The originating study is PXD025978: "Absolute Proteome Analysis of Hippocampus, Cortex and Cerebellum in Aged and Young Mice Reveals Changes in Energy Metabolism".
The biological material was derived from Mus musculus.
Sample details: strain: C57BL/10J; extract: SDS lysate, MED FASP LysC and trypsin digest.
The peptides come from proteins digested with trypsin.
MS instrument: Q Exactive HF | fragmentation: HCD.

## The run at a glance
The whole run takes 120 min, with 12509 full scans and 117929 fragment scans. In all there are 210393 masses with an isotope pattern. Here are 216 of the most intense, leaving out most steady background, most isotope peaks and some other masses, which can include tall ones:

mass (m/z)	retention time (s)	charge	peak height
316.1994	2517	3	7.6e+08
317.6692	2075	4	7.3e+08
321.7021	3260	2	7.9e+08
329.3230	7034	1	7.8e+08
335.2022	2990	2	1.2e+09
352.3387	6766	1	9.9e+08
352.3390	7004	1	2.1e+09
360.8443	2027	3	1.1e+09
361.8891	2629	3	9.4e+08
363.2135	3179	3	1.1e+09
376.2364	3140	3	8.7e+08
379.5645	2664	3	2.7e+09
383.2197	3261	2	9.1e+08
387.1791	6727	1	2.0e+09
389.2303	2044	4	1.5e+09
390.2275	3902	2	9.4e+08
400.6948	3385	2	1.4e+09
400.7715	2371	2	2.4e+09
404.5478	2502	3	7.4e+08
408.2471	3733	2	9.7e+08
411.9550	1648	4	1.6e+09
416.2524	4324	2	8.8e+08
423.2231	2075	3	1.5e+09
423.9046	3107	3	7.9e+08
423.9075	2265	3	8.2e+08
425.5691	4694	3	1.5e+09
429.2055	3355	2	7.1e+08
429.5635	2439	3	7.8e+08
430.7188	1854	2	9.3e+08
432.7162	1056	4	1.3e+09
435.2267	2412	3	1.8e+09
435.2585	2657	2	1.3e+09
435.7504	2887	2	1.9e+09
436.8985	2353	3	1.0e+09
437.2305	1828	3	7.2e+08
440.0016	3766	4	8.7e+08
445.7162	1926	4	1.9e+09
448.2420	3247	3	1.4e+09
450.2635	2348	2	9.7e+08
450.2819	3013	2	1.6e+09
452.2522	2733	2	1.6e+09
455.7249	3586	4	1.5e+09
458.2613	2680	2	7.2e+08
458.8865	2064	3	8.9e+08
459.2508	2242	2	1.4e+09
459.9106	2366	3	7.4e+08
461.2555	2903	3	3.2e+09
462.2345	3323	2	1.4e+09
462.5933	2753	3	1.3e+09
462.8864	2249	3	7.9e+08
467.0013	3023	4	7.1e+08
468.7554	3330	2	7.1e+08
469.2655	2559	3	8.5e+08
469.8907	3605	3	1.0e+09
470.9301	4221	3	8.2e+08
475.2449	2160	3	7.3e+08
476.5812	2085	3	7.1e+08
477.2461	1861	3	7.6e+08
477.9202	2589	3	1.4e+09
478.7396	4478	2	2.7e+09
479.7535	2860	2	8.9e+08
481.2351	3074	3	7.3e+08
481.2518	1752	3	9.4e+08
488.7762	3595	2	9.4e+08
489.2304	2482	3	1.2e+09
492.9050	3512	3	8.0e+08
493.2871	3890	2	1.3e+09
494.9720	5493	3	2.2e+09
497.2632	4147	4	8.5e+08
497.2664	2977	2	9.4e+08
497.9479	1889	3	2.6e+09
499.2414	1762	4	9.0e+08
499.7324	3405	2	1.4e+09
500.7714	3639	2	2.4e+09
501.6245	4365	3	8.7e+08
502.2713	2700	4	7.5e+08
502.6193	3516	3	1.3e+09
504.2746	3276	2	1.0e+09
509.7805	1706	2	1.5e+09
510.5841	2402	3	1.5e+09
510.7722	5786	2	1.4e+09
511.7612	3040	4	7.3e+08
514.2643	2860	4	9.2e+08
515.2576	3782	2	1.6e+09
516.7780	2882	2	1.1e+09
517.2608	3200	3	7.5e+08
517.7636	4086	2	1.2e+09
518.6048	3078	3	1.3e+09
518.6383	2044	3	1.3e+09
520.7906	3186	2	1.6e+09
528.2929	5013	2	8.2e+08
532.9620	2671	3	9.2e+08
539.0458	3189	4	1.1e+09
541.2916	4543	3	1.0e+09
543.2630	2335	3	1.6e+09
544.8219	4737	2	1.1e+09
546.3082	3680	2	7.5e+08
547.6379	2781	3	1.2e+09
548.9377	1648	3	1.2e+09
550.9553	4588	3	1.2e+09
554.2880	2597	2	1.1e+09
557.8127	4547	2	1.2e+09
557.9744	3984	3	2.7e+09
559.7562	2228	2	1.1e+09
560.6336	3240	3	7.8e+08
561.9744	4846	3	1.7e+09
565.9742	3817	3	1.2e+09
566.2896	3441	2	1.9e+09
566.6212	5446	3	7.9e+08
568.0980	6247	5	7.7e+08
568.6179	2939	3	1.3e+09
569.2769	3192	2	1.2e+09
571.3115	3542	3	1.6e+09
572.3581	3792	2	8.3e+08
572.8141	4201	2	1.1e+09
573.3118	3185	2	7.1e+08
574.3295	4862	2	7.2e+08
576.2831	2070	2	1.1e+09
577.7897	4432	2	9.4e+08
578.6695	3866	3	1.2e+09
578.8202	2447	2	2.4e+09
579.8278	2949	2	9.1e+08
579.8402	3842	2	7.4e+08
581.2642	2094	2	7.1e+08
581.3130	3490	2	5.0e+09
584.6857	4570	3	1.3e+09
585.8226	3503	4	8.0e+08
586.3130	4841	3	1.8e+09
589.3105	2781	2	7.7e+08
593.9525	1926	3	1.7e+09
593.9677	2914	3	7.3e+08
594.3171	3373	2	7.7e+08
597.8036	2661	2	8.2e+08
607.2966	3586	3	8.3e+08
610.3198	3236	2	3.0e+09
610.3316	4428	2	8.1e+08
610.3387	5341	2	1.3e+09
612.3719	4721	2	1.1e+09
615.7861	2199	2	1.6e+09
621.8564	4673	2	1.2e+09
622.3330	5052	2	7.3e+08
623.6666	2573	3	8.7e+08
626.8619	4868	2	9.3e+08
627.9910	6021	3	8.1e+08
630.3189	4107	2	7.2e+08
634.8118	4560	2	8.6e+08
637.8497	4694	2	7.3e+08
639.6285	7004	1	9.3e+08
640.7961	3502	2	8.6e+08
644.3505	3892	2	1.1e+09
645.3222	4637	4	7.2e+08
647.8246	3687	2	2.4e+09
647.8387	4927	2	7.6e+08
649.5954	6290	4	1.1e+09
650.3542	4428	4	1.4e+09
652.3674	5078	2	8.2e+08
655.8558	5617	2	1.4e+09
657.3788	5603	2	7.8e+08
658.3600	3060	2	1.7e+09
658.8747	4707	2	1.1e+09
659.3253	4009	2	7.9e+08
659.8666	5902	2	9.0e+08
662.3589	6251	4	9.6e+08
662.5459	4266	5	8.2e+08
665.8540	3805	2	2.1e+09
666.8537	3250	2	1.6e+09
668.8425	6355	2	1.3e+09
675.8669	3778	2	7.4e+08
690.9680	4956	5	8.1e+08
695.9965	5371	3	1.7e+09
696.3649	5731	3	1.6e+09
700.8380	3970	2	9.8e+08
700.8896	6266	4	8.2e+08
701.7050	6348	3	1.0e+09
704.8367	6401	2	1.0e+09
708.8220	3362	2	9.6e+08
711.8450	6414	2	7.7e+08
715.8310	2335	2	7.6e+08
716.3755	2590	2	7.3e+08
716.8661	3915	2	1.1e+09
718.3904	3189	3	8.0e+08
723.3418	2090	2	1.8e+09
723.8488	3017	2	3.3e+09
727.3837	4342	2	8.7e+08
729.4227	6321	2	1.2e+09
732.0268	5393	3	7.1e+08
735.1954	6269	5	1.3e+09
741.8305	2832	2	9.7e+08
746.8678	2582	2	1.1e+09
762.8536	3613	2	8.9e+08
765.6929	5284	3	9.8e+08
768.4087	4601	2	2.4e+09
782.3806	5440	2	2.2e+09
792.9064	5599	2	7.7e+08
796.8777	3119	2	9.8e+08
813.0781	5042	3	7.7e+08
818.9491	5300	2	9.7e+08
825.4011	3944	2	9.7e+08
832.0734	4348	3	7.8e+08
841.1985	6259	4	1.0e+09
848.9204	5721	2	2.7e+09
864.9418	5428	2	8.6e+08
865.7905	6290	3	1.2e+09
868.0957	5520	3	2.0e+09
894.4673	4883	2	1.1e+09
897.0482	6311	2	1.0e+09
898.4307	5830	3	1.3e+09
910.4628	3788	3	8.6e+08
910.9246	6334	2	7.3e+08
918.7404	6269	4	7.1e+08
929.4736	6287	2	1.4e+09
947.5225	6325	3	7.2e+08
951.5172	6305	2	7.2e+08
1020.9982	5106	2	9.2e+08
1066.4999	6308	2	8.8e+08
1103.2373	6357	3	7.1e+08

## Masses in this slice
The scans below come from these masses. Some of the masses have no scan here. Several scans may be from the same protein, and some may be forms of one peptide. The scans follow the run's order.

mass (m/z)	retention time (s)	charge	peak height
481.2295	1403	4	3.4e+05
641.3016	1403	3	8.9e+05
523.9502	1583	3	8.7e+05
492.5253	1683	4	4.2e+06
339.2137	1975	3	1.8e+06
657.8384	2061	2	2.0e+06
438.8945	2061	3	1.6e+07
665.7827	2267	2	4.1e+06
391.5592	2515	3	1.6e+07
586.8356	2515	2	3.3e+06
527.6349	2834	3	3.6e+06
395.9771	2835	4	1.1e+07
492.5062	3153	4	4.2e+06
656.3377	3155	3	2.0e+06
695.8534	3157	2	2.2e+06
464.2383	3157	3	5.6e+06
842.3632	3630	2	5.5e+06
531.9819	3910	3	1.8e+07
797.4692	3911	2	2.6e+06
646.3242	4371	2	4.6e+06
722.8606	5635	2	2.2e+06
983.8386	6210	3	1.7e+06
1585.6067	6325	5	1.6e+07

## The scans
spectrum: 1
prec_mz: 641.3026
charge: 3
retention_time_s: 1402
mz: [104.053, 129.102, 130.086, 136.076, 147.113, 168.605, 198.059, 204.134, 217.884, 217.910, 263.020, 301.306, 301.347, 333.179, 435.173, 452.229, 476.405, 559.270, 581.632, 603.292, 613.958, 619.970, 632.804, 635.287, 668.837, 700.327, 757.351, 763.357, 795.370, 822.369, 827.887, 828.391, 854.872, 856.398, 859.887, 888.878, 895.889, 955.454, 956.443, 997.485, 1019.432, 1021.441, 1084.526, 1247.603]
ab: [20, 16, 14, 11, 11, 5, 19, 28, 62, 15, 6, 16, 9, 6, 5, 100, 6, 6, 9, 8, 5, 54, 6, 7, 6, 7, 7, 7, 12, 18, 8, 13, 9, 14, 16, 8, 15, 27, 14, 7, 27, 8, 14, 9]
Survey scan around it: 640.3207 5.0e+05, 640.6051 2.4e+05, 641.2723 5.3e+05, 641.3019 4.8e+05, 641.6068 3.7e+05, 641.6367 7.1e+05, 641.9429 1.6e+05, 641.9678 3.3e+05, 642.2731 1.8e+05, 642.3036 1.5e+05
Possible peptides: {"DM(+15.99)ESRAVVDSRTPEEGK": "90%"}
Source protein: Ras GTPase-activating-like protein IQGAP2 (Iqgap2, Q3UQ44)
Matched peaks:
452.229 y8^2+
619.970 precursor-CH4SO^3+
204.134 y2
1019.432 b9
104.053 imm. M
859.887 b15^2+
129.102 y1-H2O
130.086 y1-NH3
795.370 b14^2+
147.113 y1
635.287 precursor-H2O^3+
559.270 y5
333.179 y3

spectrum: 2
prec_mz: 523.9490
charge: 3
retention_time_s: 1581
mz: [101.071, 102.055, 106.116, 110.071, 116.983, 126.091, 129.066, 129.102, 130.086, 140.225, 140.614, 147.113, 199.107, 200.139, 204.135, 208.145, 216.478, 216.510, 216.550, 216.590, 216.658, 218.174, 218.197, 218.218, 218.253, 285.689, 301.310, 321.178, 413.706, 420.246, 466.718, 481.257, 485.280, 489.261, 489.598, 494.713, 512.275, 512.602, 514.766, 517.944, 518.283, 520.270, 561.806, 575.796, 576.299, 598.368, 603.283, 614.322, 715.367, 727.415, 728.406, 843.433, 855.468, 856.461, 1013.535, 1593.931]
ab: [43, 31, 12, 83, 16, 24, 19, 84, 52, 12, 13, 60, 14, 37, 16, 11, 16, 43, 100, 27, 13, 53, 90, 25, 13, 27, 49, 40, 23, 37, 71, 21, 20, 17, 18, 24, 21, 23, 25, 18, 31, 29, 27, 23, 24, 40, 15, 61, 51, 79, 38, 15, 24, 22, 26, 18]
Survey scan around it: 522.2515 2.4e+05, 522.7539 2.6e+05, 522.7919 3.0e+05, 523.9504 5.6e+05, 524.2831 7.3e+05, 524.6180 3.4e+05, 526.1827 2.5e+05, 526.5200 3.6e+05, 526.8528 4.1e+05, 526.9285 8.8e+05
Possible peptides: {"NLRTLEQTGHVSSK": "99%"}
Source protein: Ras GTPase-activating-like protein IQGAP2 (Iqgap2, Q3UQ44)
Matched peaks:
129.102 y1-H2O
110.071 imm. H
727.415 b6
614.322 y6
147.113 y1
130.086 y1-NH3
715.367 y7
101.071 imm. Q
598.368 b5
321.178 y3
728.406 y13^2+
420.246 y4
200.139 a2
102.055 imm. E
518.283 precursor-NH3^3+
1013.535 b9
576.299 b10^2+ isotope
855.468 b7
575.796 b10^2+
413.706 y8-NH3^2+
485.280 b4
517.944 precursor-H2O^3+
843.433 y8

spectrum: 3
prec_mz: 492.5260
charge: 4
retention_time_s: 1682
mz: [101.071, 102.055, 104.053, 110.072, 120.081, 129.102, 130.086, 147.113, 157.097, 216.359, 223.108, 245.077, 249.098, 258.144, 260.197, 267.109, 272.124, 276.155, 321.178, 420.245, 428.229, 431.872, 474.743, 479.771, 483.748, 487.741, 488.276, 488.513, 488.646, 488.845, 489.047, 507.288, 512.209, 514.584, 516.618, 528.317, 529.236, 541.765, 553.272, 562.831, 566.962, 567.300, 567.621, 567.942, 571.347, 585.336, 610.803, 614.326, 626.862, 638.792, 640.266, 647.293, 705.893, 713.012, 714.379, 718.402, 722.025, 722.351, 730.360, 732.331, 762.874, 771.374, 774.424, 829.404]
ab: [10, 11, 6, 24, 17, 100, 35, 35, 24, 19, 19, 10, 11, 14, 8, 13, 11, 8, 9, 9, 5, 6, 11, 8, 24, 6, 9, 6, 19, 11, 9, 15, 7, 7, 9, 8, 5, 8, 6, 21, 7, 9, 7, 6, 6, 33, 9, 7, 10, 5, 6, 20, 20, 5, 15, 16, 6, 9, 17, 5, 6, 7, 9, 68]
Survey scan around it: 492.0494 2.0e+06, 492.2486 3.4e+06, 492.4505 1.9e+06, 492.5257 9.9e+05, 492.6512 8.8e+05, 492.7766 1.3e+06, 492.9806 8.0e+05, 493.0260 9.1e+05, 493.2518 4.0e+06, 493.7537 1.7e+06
Against scan 2, this peptide measures about 397.25 Da heavier. Recurring here: scan 2's y1, y3, y4 and y6. Moved by the same mass, divided by the ion's charge: scan 2's b10^2+ to 774.424 (b13^2+ here).
Possible peptides: {"IQRNLRTLEQTGHVSSK": "90%"}
Source protein: Ras GTPase-activating-like protein IQGAP2 (Iqgap2, Q3UQ44)
Matched peaks:
129.102 y1-H2O
130.086 y1-NH3
147.113 y1
110.072 imm. H
562.831 b9^2+
705.893 b12^2+
102.055 imm. E
626.862 b10^2+
101.071 imm. Q
516.618 b13^3+
774.424 b13^2+
420.245 y4
321.178 y3
614.326 y6
Apparently also in the isolation window: GVDEGPNGLK, charge 2, m/z 493.25; its peaks: b2 157.097, y2 260.197, b3 272.124, y5 528.317, y6 585.336, y7 714.379, y8 829.404

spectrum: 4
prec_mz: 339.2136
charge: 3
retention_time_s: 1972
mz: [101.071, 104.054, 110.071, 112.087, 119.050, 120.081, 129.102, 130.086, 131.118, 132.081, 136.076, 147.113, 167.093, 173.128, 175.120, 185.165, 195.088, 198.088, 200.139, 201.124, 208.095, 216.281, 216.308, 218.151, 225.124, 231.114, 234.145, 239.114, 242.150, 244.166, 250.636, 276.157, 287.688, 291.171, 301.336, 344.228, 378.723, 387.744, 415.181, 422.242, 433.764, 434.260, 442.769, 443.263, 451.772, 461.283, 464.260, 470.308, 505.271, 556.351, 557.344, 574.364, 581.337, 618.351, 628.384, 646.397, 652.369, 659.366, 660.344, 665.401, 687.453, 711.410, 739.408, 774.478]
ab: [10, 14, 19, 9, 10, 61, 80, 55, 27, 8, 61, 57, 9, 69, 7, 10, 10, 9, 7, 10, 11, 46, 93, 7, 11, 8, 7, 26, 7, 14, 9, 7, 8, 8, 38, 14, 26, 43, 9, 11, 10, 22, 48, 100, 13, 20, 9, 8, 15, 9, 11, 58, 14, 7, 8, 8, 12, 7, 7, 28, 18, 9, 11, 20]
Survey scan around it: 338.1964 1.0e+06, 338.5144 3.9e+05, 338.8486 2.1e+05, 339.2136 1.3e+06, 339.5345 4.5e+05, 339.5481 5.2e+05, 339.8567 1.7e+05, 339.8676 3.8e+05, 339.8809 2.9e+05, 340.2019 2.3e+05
Possible peptides: {"IQSLLRASK": "99%"}
Source protein: Ras GTPase-activating-like protein IQGAP2 (Iqgap2, Q3UQ44)
Matched peaks:
443.263 y8-NH3^2+
129.102 y1-H2O
574.364 y5
147.113 y1
130.086 y1-NH3
442.769 y8-H2O^2+
387.744 y7^2+
461.283 y4
774.478 y7
687.453 y6
344.228 y6^2+
451.772 y8^2+
557.344 y5-NH3
225.124 b2-NH3
101.071 imm. Q
556.351 y5-H2O
112.087 imm. R-NH3
470.308 internal-SLLR
287.688 y5^2+
234.145 y2
242.150 b2

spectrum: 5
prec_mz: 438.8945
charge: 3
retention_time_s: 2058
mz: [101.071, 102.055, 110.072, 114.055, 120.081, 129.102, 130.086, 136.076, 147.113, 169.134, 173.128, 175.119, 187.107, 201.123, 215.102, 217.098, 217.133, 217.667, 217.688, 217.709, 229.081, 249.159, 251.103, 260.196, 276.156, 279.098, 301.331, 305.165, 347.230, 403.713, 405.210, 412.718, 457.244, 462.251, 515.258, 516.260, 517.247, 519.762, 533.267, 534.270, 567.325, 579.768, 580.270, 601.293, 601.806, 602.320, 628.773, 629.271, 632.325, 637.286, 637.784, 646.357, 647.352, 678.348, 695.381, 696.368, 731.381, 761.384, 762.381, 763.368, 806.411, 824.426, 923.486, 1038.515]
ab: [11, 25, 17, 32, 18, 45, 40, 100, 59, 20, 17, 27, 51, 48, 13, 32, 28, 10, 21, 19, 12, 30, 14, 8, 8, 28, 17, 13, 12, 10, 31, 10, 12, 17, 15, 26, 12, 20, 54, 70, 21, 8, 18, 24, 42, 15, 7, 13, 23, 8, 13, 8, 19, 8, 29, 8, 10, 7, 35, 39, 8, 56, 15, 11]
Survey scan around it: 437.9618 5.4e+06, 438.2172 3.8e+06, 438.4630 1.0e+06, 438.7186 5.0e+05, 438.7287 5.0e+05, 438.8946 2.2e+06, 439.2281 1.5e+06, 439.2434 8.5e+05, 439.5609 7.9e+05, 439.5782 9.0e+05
Possible peptides: {"IYDVEQTRYK": "99%"}
Source protein: Ras GTPase-activating-like protein IQGAP2 (Iqgap2, Q3UQ44)
Matched peaks:
136.076 imm. Y
147.113 y1
824.426 y6
129.102 y1-H2O
130.086 y1-NH3
249.159 a2
695.381 y5
102.055 imm. E
601.293 y9^2+
567.325 y4
519.762 y8^2+
462.251 y7^2+
923.486 y7
515.258 internal-EQTR
1038.515 y8
101.071 imm. Q
412.718 y6^2+
403.713 y6-H2O^2+
678.348 y5-NH3
806.411 y6-H2O

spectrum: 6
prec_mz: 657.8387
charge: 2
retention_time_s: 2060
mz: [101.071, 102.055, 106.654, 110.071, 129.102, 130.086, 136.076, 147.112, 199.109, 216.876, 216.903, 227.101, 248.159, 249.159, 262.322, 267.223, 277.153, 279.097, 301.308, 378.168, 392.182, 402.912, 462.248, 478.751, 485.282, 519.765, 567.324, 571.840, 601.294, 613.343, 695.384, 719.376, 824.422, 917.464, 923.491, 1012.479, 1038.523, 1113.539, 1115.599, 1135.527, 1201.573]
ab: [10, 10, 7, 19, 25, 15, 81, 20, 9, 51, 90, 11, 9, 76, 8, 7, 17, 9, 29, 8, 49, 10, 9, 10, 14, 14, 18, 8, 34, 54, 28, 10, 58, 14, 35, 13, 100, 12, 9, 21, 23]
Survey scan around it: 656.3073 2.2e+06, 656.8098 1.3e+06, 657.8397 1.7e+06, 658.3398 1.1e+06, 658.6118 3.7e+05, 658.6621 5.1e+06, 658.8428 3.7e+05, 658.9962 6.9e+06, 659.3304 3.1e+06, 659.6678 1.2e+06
Same neutral mass as scan 5, at another charge and at about the same time. The peaks in common include scan 5's y4, y5, y6, y7, y7^2+, y8, y8^2+ and y9^2+.
Possible peptides: {"IYDVEQTRYK": "99%"}
Source protein: Ras GTPase-activating-like protein IQGAP2 (Iqgap2, Q3UQ44)
Matched peaks:
1038.523 y8
136.076 imm. Y
249.159 a2
824.422 y6
392.182 b3
923.491 y7
601.294 y9^2+
695.384 y5
129.102 y1-H2O
1201.573 y9
147.112 y1
567.324 y4
277.153 b2
130.086 y1-NH3
519.765 y8^2+
102.055 imm. E
101.071 imm. Q
279.097 internal-YD
462.248 y7^2+
378.168 internal-YDV

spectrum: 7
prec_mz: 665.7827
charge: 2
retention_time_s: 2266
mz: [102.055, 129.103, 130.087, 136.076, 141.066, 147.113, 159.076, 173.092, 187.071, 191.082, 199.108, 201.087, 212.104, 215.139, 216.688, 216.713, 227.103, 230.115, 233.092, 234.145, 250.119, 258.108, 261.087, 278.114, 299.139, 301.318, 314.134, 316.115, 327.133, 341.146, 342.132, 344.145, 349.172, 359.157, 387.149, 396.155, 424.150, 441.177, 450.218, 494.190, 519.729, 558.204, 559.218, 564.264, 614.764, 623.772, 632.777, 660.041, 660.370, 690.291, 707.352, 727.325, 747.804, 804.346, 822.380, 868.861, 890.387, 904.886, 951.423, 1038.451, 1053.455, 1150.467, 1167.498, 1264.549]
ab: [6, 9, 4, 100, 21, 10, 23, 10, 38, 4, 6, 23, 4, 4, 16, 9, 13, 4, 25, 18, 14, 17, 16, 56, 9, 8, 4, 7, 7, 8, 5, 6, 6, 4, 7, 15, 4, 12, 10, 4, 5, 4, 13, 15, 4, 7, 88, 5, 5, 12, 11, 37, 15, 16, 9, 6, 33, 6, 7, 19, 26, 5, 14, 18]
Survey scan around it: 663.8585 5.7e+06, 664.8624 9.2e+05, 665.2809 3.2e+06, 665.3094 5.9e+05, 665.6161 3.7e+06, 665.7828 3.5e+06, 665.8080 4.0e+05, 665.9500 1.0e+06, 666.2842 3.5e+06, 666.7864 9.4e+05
Possible peptides: {"YNYYYNTDSK": "99%"}
Source protein: Ras GTPase-activating-like protein IQGAP2 (Iqgap2, Q3UQ44)
Matched peaks:
136.076 imm. Y
278.114 b2
727.325 y6
890.387 y7
1053.455 y8
234.145 y2
261.087 b2-NH3
564.264 y5
250.119 a2
1167.498 y9
441.177 b3
450.218 y4
147.113 y1
299.139 internal-YY-CO
129.103 y1-H2O
327.133 internal-YY
349.172 y3
1150.467 y9-NH3
424.150 b3-NH3
494.190 internal-YNTD
130.087 y1-NH3
Apparently also in the isolation window: ADAELDDPESEDMERGSK, charge 3, m/z 665.28; its peaks: b2 187.071, b3 258.108, b4 387.149, y6 707.352, y7 822.380, y8 951.423, y9 1038.451, y11 1264.549

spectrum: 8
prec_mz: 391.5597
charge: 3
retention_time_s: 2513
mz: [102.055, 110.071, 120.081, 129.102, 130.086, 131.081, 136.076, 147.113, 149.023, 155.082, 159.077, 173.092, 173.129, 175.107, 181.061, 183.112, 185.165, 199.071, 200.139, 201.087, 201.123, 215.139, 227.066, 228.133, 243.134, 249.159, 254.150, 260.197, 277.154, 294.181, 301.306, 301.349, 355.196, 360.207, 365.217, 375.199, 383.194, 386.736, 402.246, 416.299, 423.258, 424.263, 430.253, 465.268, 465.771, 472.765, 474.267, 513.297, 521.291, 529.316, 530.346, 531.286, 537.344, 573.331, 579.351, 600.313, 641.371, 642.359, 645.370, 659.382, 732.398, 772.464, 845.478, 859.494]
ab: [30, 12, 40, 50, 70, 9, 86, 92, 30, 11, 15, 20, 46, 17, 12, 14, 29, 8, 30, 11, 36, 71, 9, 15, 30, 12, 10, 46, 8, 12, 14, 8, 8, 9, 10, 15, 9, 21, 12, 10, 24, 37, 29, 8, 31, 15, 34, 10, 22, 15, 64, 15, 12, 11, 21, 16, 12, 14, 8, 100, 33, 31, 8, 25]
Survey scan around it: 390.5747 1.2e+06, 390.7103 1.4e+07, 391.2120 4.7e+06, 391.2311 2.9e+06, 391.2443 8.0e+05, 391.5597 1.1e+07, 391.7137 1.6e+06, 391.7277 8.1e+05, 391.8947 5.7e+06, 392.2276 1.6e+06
Possible peptides: {"LEASIENLRK": "99%"}
Source protein: Ras GTPase-activating-like protein IQGAP2 (Iqgap2, Q3UQ44)
Matched peaks:
659.382 y5
147.113 y1
215.139 a2
130.086 y1-NH3
530.346 y4
129.102 y1-H2O
173.129 internal-SI-CO
201.123 internal-SI
772.464 y6
465.771 y8^2+
102.055 imm. E
200.139 y3-NH3^2+
243.134 b2
430.253 y7^2+
859.494 y7
521.291 y9-H2O^2+
386.736 y6^2+
173.092 internal-EA-CO
228.133 internal-NL
159.077 internal-AS
183.112 internal-SI-H2O
642.359 y5-NH3
641.371 y5-H2O
201.087 internal-EA
416.299 y3
131.081 internal-AS-CO
383.194 b4-H2O

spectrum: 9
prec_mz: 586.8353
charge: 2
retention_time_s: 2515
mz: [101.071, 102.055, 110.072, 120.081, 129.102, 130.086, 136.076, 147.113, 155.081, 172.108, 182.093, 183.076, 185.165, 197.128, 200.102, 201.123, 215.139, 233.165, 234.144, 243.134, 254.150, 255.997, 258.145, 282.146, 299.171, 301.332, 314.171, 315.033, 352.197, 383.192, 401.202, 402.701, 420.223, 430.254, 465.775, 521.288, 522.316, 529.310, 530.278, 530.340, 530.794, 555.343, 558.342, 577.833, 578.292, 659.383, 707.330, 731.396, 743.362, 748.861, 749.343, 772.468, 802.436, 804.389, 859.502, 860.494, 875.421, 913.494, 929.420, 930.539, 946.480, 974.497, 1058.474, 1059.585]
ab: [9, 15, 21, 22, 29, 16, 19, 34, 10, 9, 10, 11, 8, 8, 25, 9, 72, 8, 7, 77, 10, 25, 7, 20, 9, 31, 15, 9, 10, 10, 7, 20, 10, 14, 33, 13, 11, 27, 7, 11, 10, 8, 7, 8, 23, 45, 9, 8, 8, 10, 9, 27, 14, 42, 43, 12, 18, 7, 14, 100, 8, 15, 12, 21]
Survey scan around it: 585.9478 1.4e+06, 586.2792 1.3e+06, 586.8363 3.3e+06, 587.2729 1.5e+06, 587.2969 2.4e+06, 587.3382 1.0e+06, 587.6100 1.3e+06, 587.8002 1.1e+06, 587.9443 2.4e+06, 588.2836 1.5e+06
The same neutral mass as scan 8, at another charge and at about the same time. Shared peaks include scan 8's b2, y1, y4, y5, y6, y7, y7^2+ and y8^2+.
Possible peptides: {"LEASIENLRK": "99%"}
Source protein: Ras GTPase-activating-like protein IQGAP2 (Iqgap2, Q3UQ44)
Matched peaks:
930.539 y8
243.134 b2
215.139 a2
659.383 y5
859.502 y7
147.113 y1
465.775 y8^2+
129.102 y1-H2O
772.468 y6
1059.585 y9
130.086 y1-NH3
314.171 b3
102.055 imm. E
430.254 y7^2+
521.288 y9-H2O^2+
530.340 y4
383.192 b4-H2O
201.123 internal-SI
577.833 precursor-H2O^2+
401.202 b4

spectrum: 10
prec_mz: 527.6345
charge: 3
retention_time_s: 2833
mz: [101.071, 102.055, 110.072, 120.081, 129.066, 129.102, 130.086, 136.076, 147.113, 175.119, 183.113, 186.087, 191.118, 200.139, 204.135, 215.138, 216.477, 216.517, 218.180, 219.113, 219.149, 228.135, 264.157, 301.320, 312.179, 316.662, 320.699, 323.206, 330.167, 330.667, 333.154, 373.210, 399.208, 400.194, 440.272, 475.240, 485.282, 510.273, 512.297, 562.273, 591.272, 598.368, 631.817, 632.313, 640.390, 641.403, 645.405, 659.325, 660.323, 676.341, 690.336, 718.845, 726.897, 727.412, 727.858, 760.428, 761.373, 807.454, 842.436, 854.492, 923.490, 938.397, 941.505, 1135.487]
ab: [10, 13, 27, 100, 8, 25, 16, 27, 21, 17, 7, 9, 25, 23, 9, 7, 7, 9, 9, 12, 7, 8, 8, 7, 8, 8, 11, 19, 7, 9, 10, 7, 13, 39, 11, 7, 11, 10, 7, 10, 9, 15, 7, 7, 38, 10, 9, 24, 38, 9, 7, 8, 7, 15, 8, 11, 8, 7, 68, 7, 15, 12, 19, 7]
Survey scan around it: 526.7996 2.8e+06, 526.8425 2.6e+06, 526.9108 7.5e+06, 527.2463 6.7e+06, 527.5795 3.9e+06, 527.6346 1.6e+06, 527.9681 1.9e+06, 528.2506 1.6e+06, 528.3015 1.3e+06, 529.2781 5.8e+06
Possible peptides: {"NRITLEDVISHRK": "98%"}
Source protein: Ras GTPase-activating-like protein IQGAP2 (Iqgap2, Q3UQ44)
Matched peaks:
842.436 b7
640.390 y5
110.072 imm. H
129.102 y1-H2O
147.113 y1
941.505 b8
130.086 y1-NH3
598.368 b5
923.490 b8-H2O
727.412 b6
102.055 imm. E
320.699 y5^2+
440.272 y3
485.282 b4
510.273 y4-NH3
264.157 y4^2+
854.492 y7

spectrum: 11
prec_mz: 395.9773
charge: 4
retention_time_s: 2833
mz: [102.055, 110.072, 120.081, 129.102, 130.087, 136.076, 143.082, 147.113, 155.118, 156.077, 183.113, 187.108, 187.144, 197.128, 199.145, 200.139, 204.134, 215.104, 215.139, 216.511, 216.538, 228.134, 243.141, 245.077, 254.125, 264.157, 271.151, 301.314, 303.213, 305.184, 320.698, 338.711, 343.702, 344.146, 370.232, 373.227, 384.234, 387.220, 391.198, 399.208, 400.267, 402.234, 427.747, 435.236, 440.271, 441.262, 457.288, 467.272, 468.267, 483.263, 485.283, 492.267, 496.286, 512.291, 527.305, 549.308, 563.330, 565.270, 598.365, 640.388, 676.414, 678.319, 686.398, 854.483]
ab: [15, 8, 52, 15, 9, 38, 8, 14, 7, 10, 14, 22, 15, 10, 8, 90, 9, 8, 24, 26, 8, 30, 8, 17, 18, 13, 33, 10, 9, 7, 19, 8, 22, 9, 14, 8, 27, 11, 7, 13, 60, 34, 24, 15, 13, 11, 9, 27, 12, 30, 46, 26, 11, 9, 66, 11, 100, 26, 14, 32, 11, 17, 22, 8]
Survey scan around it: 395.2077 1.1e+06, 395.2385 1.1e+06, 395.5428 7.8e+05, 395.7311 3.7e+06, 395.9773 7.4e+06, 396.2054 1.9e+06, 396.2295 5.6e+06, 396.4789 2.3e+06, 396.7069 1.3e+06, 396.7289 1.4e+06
Same neutral mass as scan 10, in a different charge state and at about the same time. Shared peaks include scan 10's b4, b5, y1, y3, y4^2+, y5, y5^2+ and y7.
Possible peptides: {"NRITLEDVISHRK": "99%"}
Source protein: Ras GTPase-activating-like protein IQGAP2 (Iqgap2, Q3UQ44)
Matched peaks:
527.305 y4
485.283 b4
271.151 b2
640.388 y5
483.263 y8-H2O^2+
384.234 b3
467.272 b4-H2O
492.267 y8^2+
427.747 y7^2+
320.698 y5^2+
254.125 b2-NH3
102.055 imm. E
129.102 y1-H2O
598.365 b5
147.113 y1
370.232 y6^2+
440.271 y3
264.157 y4^2+
344.146 internal-EDV
457.288 a4
303.213 y2
130.087 y1-NH3
110.072 imm. H
854.483 y7

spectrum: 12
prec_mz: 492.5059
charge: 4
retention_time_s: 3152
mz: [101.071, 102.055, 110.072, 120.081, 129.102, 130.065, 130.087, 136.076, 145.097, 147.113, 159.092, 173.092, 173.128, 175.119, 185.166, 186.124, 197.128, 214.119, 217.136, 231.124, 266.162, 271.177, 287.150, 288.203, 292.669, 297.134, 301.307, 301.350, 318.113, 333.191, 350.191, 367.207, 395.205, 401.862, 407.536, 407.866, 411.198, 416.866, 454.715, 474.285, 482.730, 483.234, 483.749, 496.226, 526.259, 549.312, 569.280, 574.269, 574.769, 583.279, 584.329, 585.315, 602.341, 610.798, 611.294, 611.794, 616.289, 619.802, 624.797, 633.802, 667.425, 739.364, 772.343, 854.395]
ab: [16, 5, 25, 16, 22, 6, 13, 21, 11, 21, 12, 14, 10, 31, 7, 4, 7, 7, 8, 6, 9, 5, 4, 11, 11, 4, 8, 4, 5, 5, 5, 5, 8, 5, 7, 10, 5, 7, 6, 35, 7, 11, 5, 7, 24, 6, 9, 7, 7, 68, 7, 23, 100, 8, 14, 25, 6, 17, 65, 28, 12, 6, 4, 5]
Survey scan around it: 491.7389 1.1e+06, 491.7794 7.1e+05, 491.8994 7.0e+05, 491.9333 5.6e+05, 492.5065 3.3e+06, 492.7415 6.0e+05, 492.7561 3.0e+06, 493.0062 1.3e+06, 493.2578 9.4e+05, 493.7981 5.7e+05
Possible peptides: {"SGLHFRHTDNTVQWLR": "99%"}
Source protein: Ras GTPase-activating-like protein IQGAP2 (Iqgap2, Q3UQ44)
Matched peaks:
602.341 y4
583.279 b10^2+
624.797 b11-H2O^2+
474.285 y3
175.119 y1
633.802 b11^2+
110.072 imm. H
526.259 b9^2+
585.315 y4-NH3
120.081 imm. F
101.071 imm. Q
159.092 imm. W
288.203 y2
395.205 b4
574.769 b10-NH3^2+
574.269 b10-H2O^2+
584.329 y4-H2O
367.207 a4
271.177 y2-NH3

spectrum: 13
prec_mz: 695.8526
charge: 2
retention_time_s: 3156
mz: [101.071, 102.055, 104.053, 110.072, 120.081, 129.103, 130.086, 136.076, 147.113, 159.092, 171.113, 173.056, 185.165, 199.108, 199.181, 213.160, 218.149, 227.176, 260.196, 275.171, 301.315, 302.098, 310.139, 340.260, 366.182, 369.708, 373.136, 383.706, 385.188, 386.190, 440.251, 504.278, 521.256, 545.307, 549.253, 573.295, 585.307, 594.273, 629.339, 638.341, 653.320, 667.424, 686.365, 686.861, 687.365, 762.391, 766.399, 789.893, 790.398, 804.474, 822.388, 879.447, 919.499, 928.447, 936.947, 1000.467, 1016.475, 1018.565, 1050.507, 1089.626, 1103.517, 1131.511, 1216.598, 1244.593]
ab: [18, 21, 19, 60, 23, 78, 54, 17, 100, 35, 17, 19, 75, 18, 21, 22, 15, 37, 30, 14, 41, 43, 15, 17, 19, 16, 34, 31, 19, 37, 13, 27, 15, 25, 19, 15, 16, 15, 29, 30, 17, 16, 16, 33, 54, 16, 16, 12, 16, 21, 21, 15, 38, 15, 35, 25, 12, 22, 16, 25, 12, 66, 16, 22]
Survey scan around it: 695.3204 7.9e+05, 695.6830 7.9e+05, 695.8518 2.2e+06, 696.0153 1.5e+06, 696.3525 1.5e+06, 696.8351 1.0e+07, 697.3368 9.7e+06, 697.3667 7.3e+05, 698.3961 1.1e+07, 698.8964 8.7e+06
Possible peptides: {"DGEAVDGRSLMIK": "99%"}
Source protein: Ras GTPase-activating-like protein IQGAP2 (Iqgap2, Q3UQ44)
Matched peaks:
147.113 y1
129.103 y1-H2O
1131.511 b11
130.086 y1-NH3
302.098 b3
919.499 y8
373.136 b4
260.196 y2
638.341 y12^2+
629.339 y12-H2O^2+
1000.467 b10
545.307 y10^2+
1018.565 y9
1244.593 b12
102.055 imm. E
804.474 y7
104.053 imm. M
173.056 b2
1216.598 a12
1103.517 a11

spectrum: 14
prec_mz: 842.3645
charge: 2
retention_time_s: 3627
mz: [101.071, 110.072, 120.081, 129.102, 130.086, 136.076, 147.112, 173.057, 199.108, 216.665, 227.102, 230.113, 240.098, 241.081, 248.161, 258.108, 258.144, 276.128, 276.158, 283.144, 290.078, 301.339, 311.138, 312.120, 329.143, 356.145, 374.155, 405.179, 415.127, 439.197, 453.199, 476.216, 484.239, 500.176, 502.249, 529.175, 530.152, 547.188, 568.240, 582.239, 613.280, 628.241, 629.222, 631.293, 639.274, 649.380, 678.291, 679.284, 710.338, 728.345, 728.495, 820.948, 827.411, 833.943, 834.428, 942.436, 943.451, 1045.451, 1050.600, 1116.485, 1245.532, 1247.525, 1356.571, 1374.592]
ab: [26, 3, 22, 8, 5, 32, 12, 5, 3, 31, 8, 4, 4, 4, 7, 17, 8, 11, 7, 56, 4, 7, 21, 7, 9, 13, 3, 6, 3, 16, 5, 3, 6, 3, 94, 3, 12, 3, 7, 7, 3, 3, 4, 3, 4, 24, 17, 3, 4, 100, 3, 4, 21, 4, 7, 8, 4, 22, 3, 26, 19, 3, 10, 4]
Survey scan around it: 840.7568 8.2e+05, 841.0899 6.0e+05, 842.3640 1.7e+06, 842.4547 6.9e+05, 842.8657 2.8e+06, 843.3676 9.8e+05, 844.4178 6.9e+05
Possible peptides: {"YFQEACDVPEPEEK": "99%"}
Source protein: Ras GTPase-activating-like protein IQGAP2 (Iqgap2, Q3UQ44)
Matched peaks:
728.345 y6
502.249 y4
283.144 a2
136.076 imm. Y
101.071 imm. Q
1116.485 y10
120.081 imm. F
1045.451 y9
827.411 y7
311.138 b2
1245.532 y11
678.291 y12-H2O^2+
258.108 internal-QE
439.197 b3
356.145 internal-EPE
147.112 y1
1356.571 y12-NH3
329.143 internal-QEA
942.436 y8
129.102 y1-H2O
227.102 internal-PE
258.144 y2-H2O
582.239 internal-PEPEE
568.240 b4
276.158 y2
405.179 internal-FQE
484.239 y4-H2O
453.199 internal-PEPE
130.086 y1-NH3
639.274 b5
240.098 internal-QE-H2O
710.338 y6-H2O
230.113 internal-QE-CO
290.078 internal-ACD
613.280 y5-H2O
476.216 internal-FQEA
631.293 y5
199.108 internal-PE-CO

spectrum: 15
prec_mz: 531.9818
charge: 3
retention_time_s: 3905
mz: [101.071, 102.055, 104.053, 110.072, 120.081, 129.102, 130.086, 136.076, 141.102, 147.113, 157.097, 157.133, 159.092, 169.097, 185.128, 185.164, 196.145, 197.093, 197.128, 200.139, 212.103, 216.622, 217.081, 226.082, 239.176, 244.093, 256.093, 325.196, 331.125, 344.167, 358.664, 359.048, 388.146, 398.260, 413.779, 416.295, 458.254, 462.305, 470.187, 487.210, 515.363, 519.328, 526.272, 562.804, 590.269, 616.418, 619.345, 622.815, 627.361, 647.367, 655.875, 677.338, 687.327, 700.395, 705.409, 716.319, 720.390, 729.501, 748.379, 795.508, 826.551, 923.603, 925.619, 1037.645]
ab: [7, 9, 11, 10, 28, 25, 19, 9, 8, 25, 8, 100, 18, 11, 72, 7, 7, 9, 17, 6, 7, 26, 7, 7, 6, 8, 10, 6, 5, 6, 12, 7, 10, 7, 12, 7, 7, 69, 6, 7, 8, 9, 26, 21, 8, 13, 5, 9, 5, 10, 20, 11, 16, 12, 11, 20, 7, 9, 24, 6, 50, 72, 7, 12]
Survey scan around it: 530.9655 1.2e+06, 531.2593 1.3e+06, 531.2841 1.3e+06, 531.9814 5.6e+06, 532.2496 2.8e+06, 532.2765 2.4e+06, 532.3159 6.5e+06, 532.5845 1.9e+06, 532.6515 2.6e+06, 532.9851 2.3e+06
Possible peptides: {"ALVGSENPPLTVIRK": "99%"}
Source protein: Ras GTPase-activating-like protein IQGAP2 (Iqgap2, Q3UQ44)
Matched peaks:
157.133 a2
185.128 b2
923.603 y8
462.305 y8^2+
826.551 y7
129.102 y1-H2O
147.113 y1
655.875 y12^2+
130.086 y1-NH3
616.418 y5
1037.645 y9
413.779 y7^2+
705.409 y13^2+
388.146 internal-GSEN
647.367 y12-NH3^2+
519.328 y9^2+
102.055 imm. E
729.501 y6
244.093 internal-EN
515.363 y4
157.097 internal-VG
217.081 internal-SE
212.103 internal-NP
226.082 internal-EN-H2O
416.295 y3
200.139 y3-NH3^2+
627.361 y11^2+
331.125 internal-SEN

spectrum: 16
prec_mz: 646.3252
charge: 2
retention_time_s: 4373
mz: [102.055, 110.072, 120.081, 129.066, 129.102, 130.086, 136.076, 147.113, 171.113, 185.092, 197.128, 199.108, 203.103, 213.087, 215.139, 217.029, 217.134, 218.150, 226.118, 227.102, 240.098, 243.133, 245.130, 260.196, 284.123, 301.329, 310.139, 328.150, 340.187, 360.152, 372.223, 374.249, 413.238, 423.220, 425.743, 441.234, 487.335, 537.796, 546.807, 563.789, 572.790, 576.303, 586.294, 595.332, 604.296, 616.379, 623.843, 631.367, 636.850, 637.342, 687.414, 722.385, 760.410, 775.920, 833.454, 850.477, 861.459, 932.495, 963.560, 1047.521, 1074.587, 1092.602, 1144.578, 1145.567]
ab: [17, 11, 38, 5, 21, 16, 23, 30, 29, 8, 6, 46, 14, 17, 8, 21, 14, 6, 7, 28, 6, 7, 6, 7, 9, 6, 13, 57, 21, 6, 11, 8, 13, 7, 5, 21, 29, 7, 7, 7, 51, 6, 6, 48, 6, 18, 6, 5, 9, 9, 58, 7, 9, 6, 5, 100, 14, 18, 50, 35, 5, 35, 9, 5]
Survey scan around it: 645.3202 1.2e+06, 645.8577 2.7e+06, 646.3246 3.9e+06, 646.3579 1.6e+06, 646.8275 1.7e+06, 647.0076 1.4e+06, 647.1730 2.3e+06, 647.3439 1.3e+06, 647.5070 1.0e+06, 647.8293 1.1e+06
Possible peptides: {"FPDATEEELLK": "99%"}
Source protein: Ras GTPase-activating-like protein IQGAP2 (Iqgap2, Q3UQ44)
Matched peaks:
572.790 y10^2+
120.081 imm. F
1047.521 y9
147.113 y1
129.102 y1-H2O
932.495 y8
102.055 imm. E
130.086 y1-NH3
217.134 a2
861.459 y7
1144.578 y10
760.410 y6
284.123 internal-PDA
260.196 y2
563.789 y10-H2O^2+
245.130 b2
360.152 b3
631.367 y5

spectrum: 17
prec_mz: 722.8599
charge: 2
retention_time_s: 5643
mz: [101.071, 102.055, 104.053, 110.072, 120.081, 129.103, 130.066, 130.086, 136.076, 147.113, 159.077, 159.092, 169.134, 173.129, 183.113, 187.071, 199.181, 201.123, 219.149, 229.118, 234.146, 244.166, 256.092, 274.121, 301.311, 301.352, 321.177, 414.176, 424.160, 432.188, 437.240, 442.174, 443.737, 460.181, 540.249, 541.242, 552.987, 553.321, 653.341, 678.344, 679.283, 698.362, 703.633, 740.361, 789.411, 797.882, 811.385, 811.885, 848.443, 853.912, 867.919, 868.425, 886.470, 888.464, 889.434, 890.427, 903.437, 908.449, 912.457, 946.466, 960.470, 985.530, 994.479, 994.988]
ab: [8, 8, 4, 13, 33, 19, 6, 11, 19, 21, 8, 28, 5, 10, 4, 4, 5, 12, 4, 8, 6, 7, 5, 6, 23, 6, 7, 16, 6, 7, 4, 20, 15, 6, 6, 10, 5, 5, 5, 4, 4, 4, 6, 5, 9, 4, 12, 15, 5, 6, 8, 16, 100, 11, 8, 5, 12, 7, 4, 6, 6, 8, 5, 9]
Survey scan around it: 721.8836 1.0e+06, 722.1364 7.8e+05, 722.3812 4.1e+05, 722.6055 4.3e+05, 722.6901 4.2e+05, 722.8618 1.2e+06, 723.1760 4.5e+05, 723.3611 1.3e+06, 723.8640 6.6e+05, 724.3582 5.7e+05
Possible peptides: {"EGSWVPPELCLSK": "99%"}
Source protein: Ras GTPase-activating-like protein IQGAP2 (Iqgap2, Q3UQ44)
Matched peaks:
886.470 y8
159.092 imm. W
147.113 y1
442.174 b4-H2O
129.103 y1-H2O
443.737 y8^2+
130.086 y1-NH3
541.242 b5-H2O
789.411 y7
102.055 a1
985.530 y9
159.077 a2
432.188 a4
540.249 internal-PPELC
234.146 y2
460.181 b4
256.092 b3-H2O
187.071 b2
437.240 internal-PPEL

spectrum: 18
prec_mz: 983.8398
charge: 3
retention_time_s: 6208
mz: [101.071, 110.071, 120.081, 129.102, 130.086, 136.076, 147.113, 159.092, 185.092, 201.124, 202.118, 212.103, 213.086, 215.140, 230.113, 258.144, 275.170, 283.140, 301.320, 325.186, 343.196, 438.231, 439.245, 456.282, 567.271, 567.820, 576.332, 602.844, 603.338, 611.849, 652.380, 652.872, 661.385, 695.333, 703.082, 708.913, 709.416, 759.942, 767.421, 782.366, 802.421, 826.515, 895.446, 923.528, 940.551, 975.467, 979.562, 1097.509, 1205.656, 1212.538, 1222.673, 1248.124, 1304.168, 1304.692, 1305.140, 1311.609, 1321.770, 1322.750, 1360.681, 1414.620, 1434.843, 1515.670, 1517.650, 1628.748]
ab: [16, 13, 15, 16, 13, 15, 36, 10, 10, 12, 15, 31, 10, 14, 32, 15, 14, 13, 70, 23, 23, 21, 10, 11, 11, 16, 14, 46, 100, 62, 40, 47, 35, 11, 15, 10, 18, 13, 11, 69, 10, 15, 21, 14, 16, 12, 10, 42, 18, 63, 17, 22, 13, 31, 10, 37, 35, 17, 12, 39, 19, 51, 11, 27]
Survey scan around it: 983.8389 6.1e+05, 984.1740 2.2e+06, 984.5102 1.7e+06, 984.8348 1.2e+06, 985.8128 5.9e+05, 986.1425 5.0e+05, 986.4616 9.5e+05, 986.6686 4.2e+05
Possible peptides: {"QTIITLRNPNAVLTCVDDSLSQEYQK": "99%"}
Source protein: Ras GTPase-activating-like protein IQGAP2 (Iqgap2, Q3UQ44)
Matched peaks:
603.338 b11-NH3^2+
782.366 y6
1212.538 y10
611.849 b11^2+
1515.670 y13
652.872 b12-NH3^2+
602.844 b11-H2O^2+
1097.509 y9
652.380 b12-H2O^2+
1414.620 y12
1311.609 y11
147.113 y1
661.385 b12^2+
1321.770 b12
230.113 b2
212.103 b2-H2O
1628.748 y14
325.186 b3-H2O
343.196 b3
1248.124 b23-NH3^2+
895.446 y7
438.231 y3
1434.843 b13
709.416 b13-NH3^2+
1205.656 b11-NH3
1222.673 b11
129.102 y1-H2O
940.551 b8
101.071 a1
567.820 b10-NH3^2+
826.515 b7
136.076 imm. Y
258.144 y2-NH3
202.118 a2
275.170 y2
923.528 b8-NH3
576.332 b10^2+
215.140 internal-TI
759.942 b14-NH3^2+
1304.168 y23^2+
130.086 y1-NH3
283.140 internal-PNA
1360.681 y24^2+
201.124 internal-SL
456.282 b4
567.271 y4
695.333 y5
213.086 b2-NH3
708.913 b13-H2O^2+

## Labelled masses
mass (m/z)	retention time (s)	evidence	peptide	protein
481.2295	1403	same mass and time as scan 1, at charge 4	DM(+15.99)ESRAVVDSRTPEEGK	Iqgap2
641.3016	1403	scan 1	DM(+15.99)ESRAVVDSRTPEEGK	Iqgap2
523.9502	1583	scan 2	NLRTLEQTGHVSSK	Iqgap2
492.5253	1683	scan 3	IQRNLRTLEQTGHVSSK	Iqgap2
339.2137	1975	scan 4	IQSLLRASK	Iqgap2
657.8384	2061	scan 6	IYDVEQTRYK	Iqgap2
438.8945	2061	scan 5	IYDVEQTRYK	Iqgap2
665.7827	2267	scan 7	YNYYYNTDSK	Iqgap2
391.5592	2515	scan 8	LEASIENLRK	Iqgap2
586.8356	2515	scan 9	LEASIENLRK	Iqgap2
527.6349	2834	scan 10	NRITLEDVISHRK	Iqgap2
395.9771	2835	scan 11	NRITLEDVISHRK	Iqgap2
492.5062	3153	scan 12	SGLHFRHTDNTVQWLR	Iqgap2
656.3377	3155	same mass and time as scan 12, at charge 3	SGLHFRHTDNTVQWLR	Iqgap2
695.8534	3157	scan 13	DGEAVDGRSLMIK	Iqgap2
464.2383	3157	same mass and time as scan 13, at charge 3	DGEAVDGRSLMIK	Iqgap2
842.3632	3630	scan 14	YFQEACDVPEPEEK	Iqgap2
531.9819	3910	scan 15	ALVGSENPPLTVIRK	Iqgap2
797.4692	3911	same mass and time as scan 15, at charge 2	ALVGSENPPLTVIRK	Iqgap2
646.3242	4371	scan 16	FPDATEEELLK	Iqgap2
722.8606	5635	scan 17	EGSWVPPELCLSK	Iqgap2
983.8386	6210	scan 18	QTIITLRNPNAVLTCVDDSLSQEYQK	Iqgap2
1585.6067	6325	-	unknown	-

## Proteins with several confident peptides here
- Scans 1, 2, 3, 4, 5, 6, 7, 8, 9, 10, 11, 12, 13, 14, 15, 16, 17 and 18: 15 peptides of Ras GTPase-activating-like protein IQGAP2 (Iqgap2, Q3UQ44). These scans cover residues 92-101, 103-118, 232-257, 609-631, 757-765, 772-786, 838-850, 1044-1053, 1088-1098, 1178-1191, 1290-1302, 1338-1354 and 1374-1390 of its 1575 residues.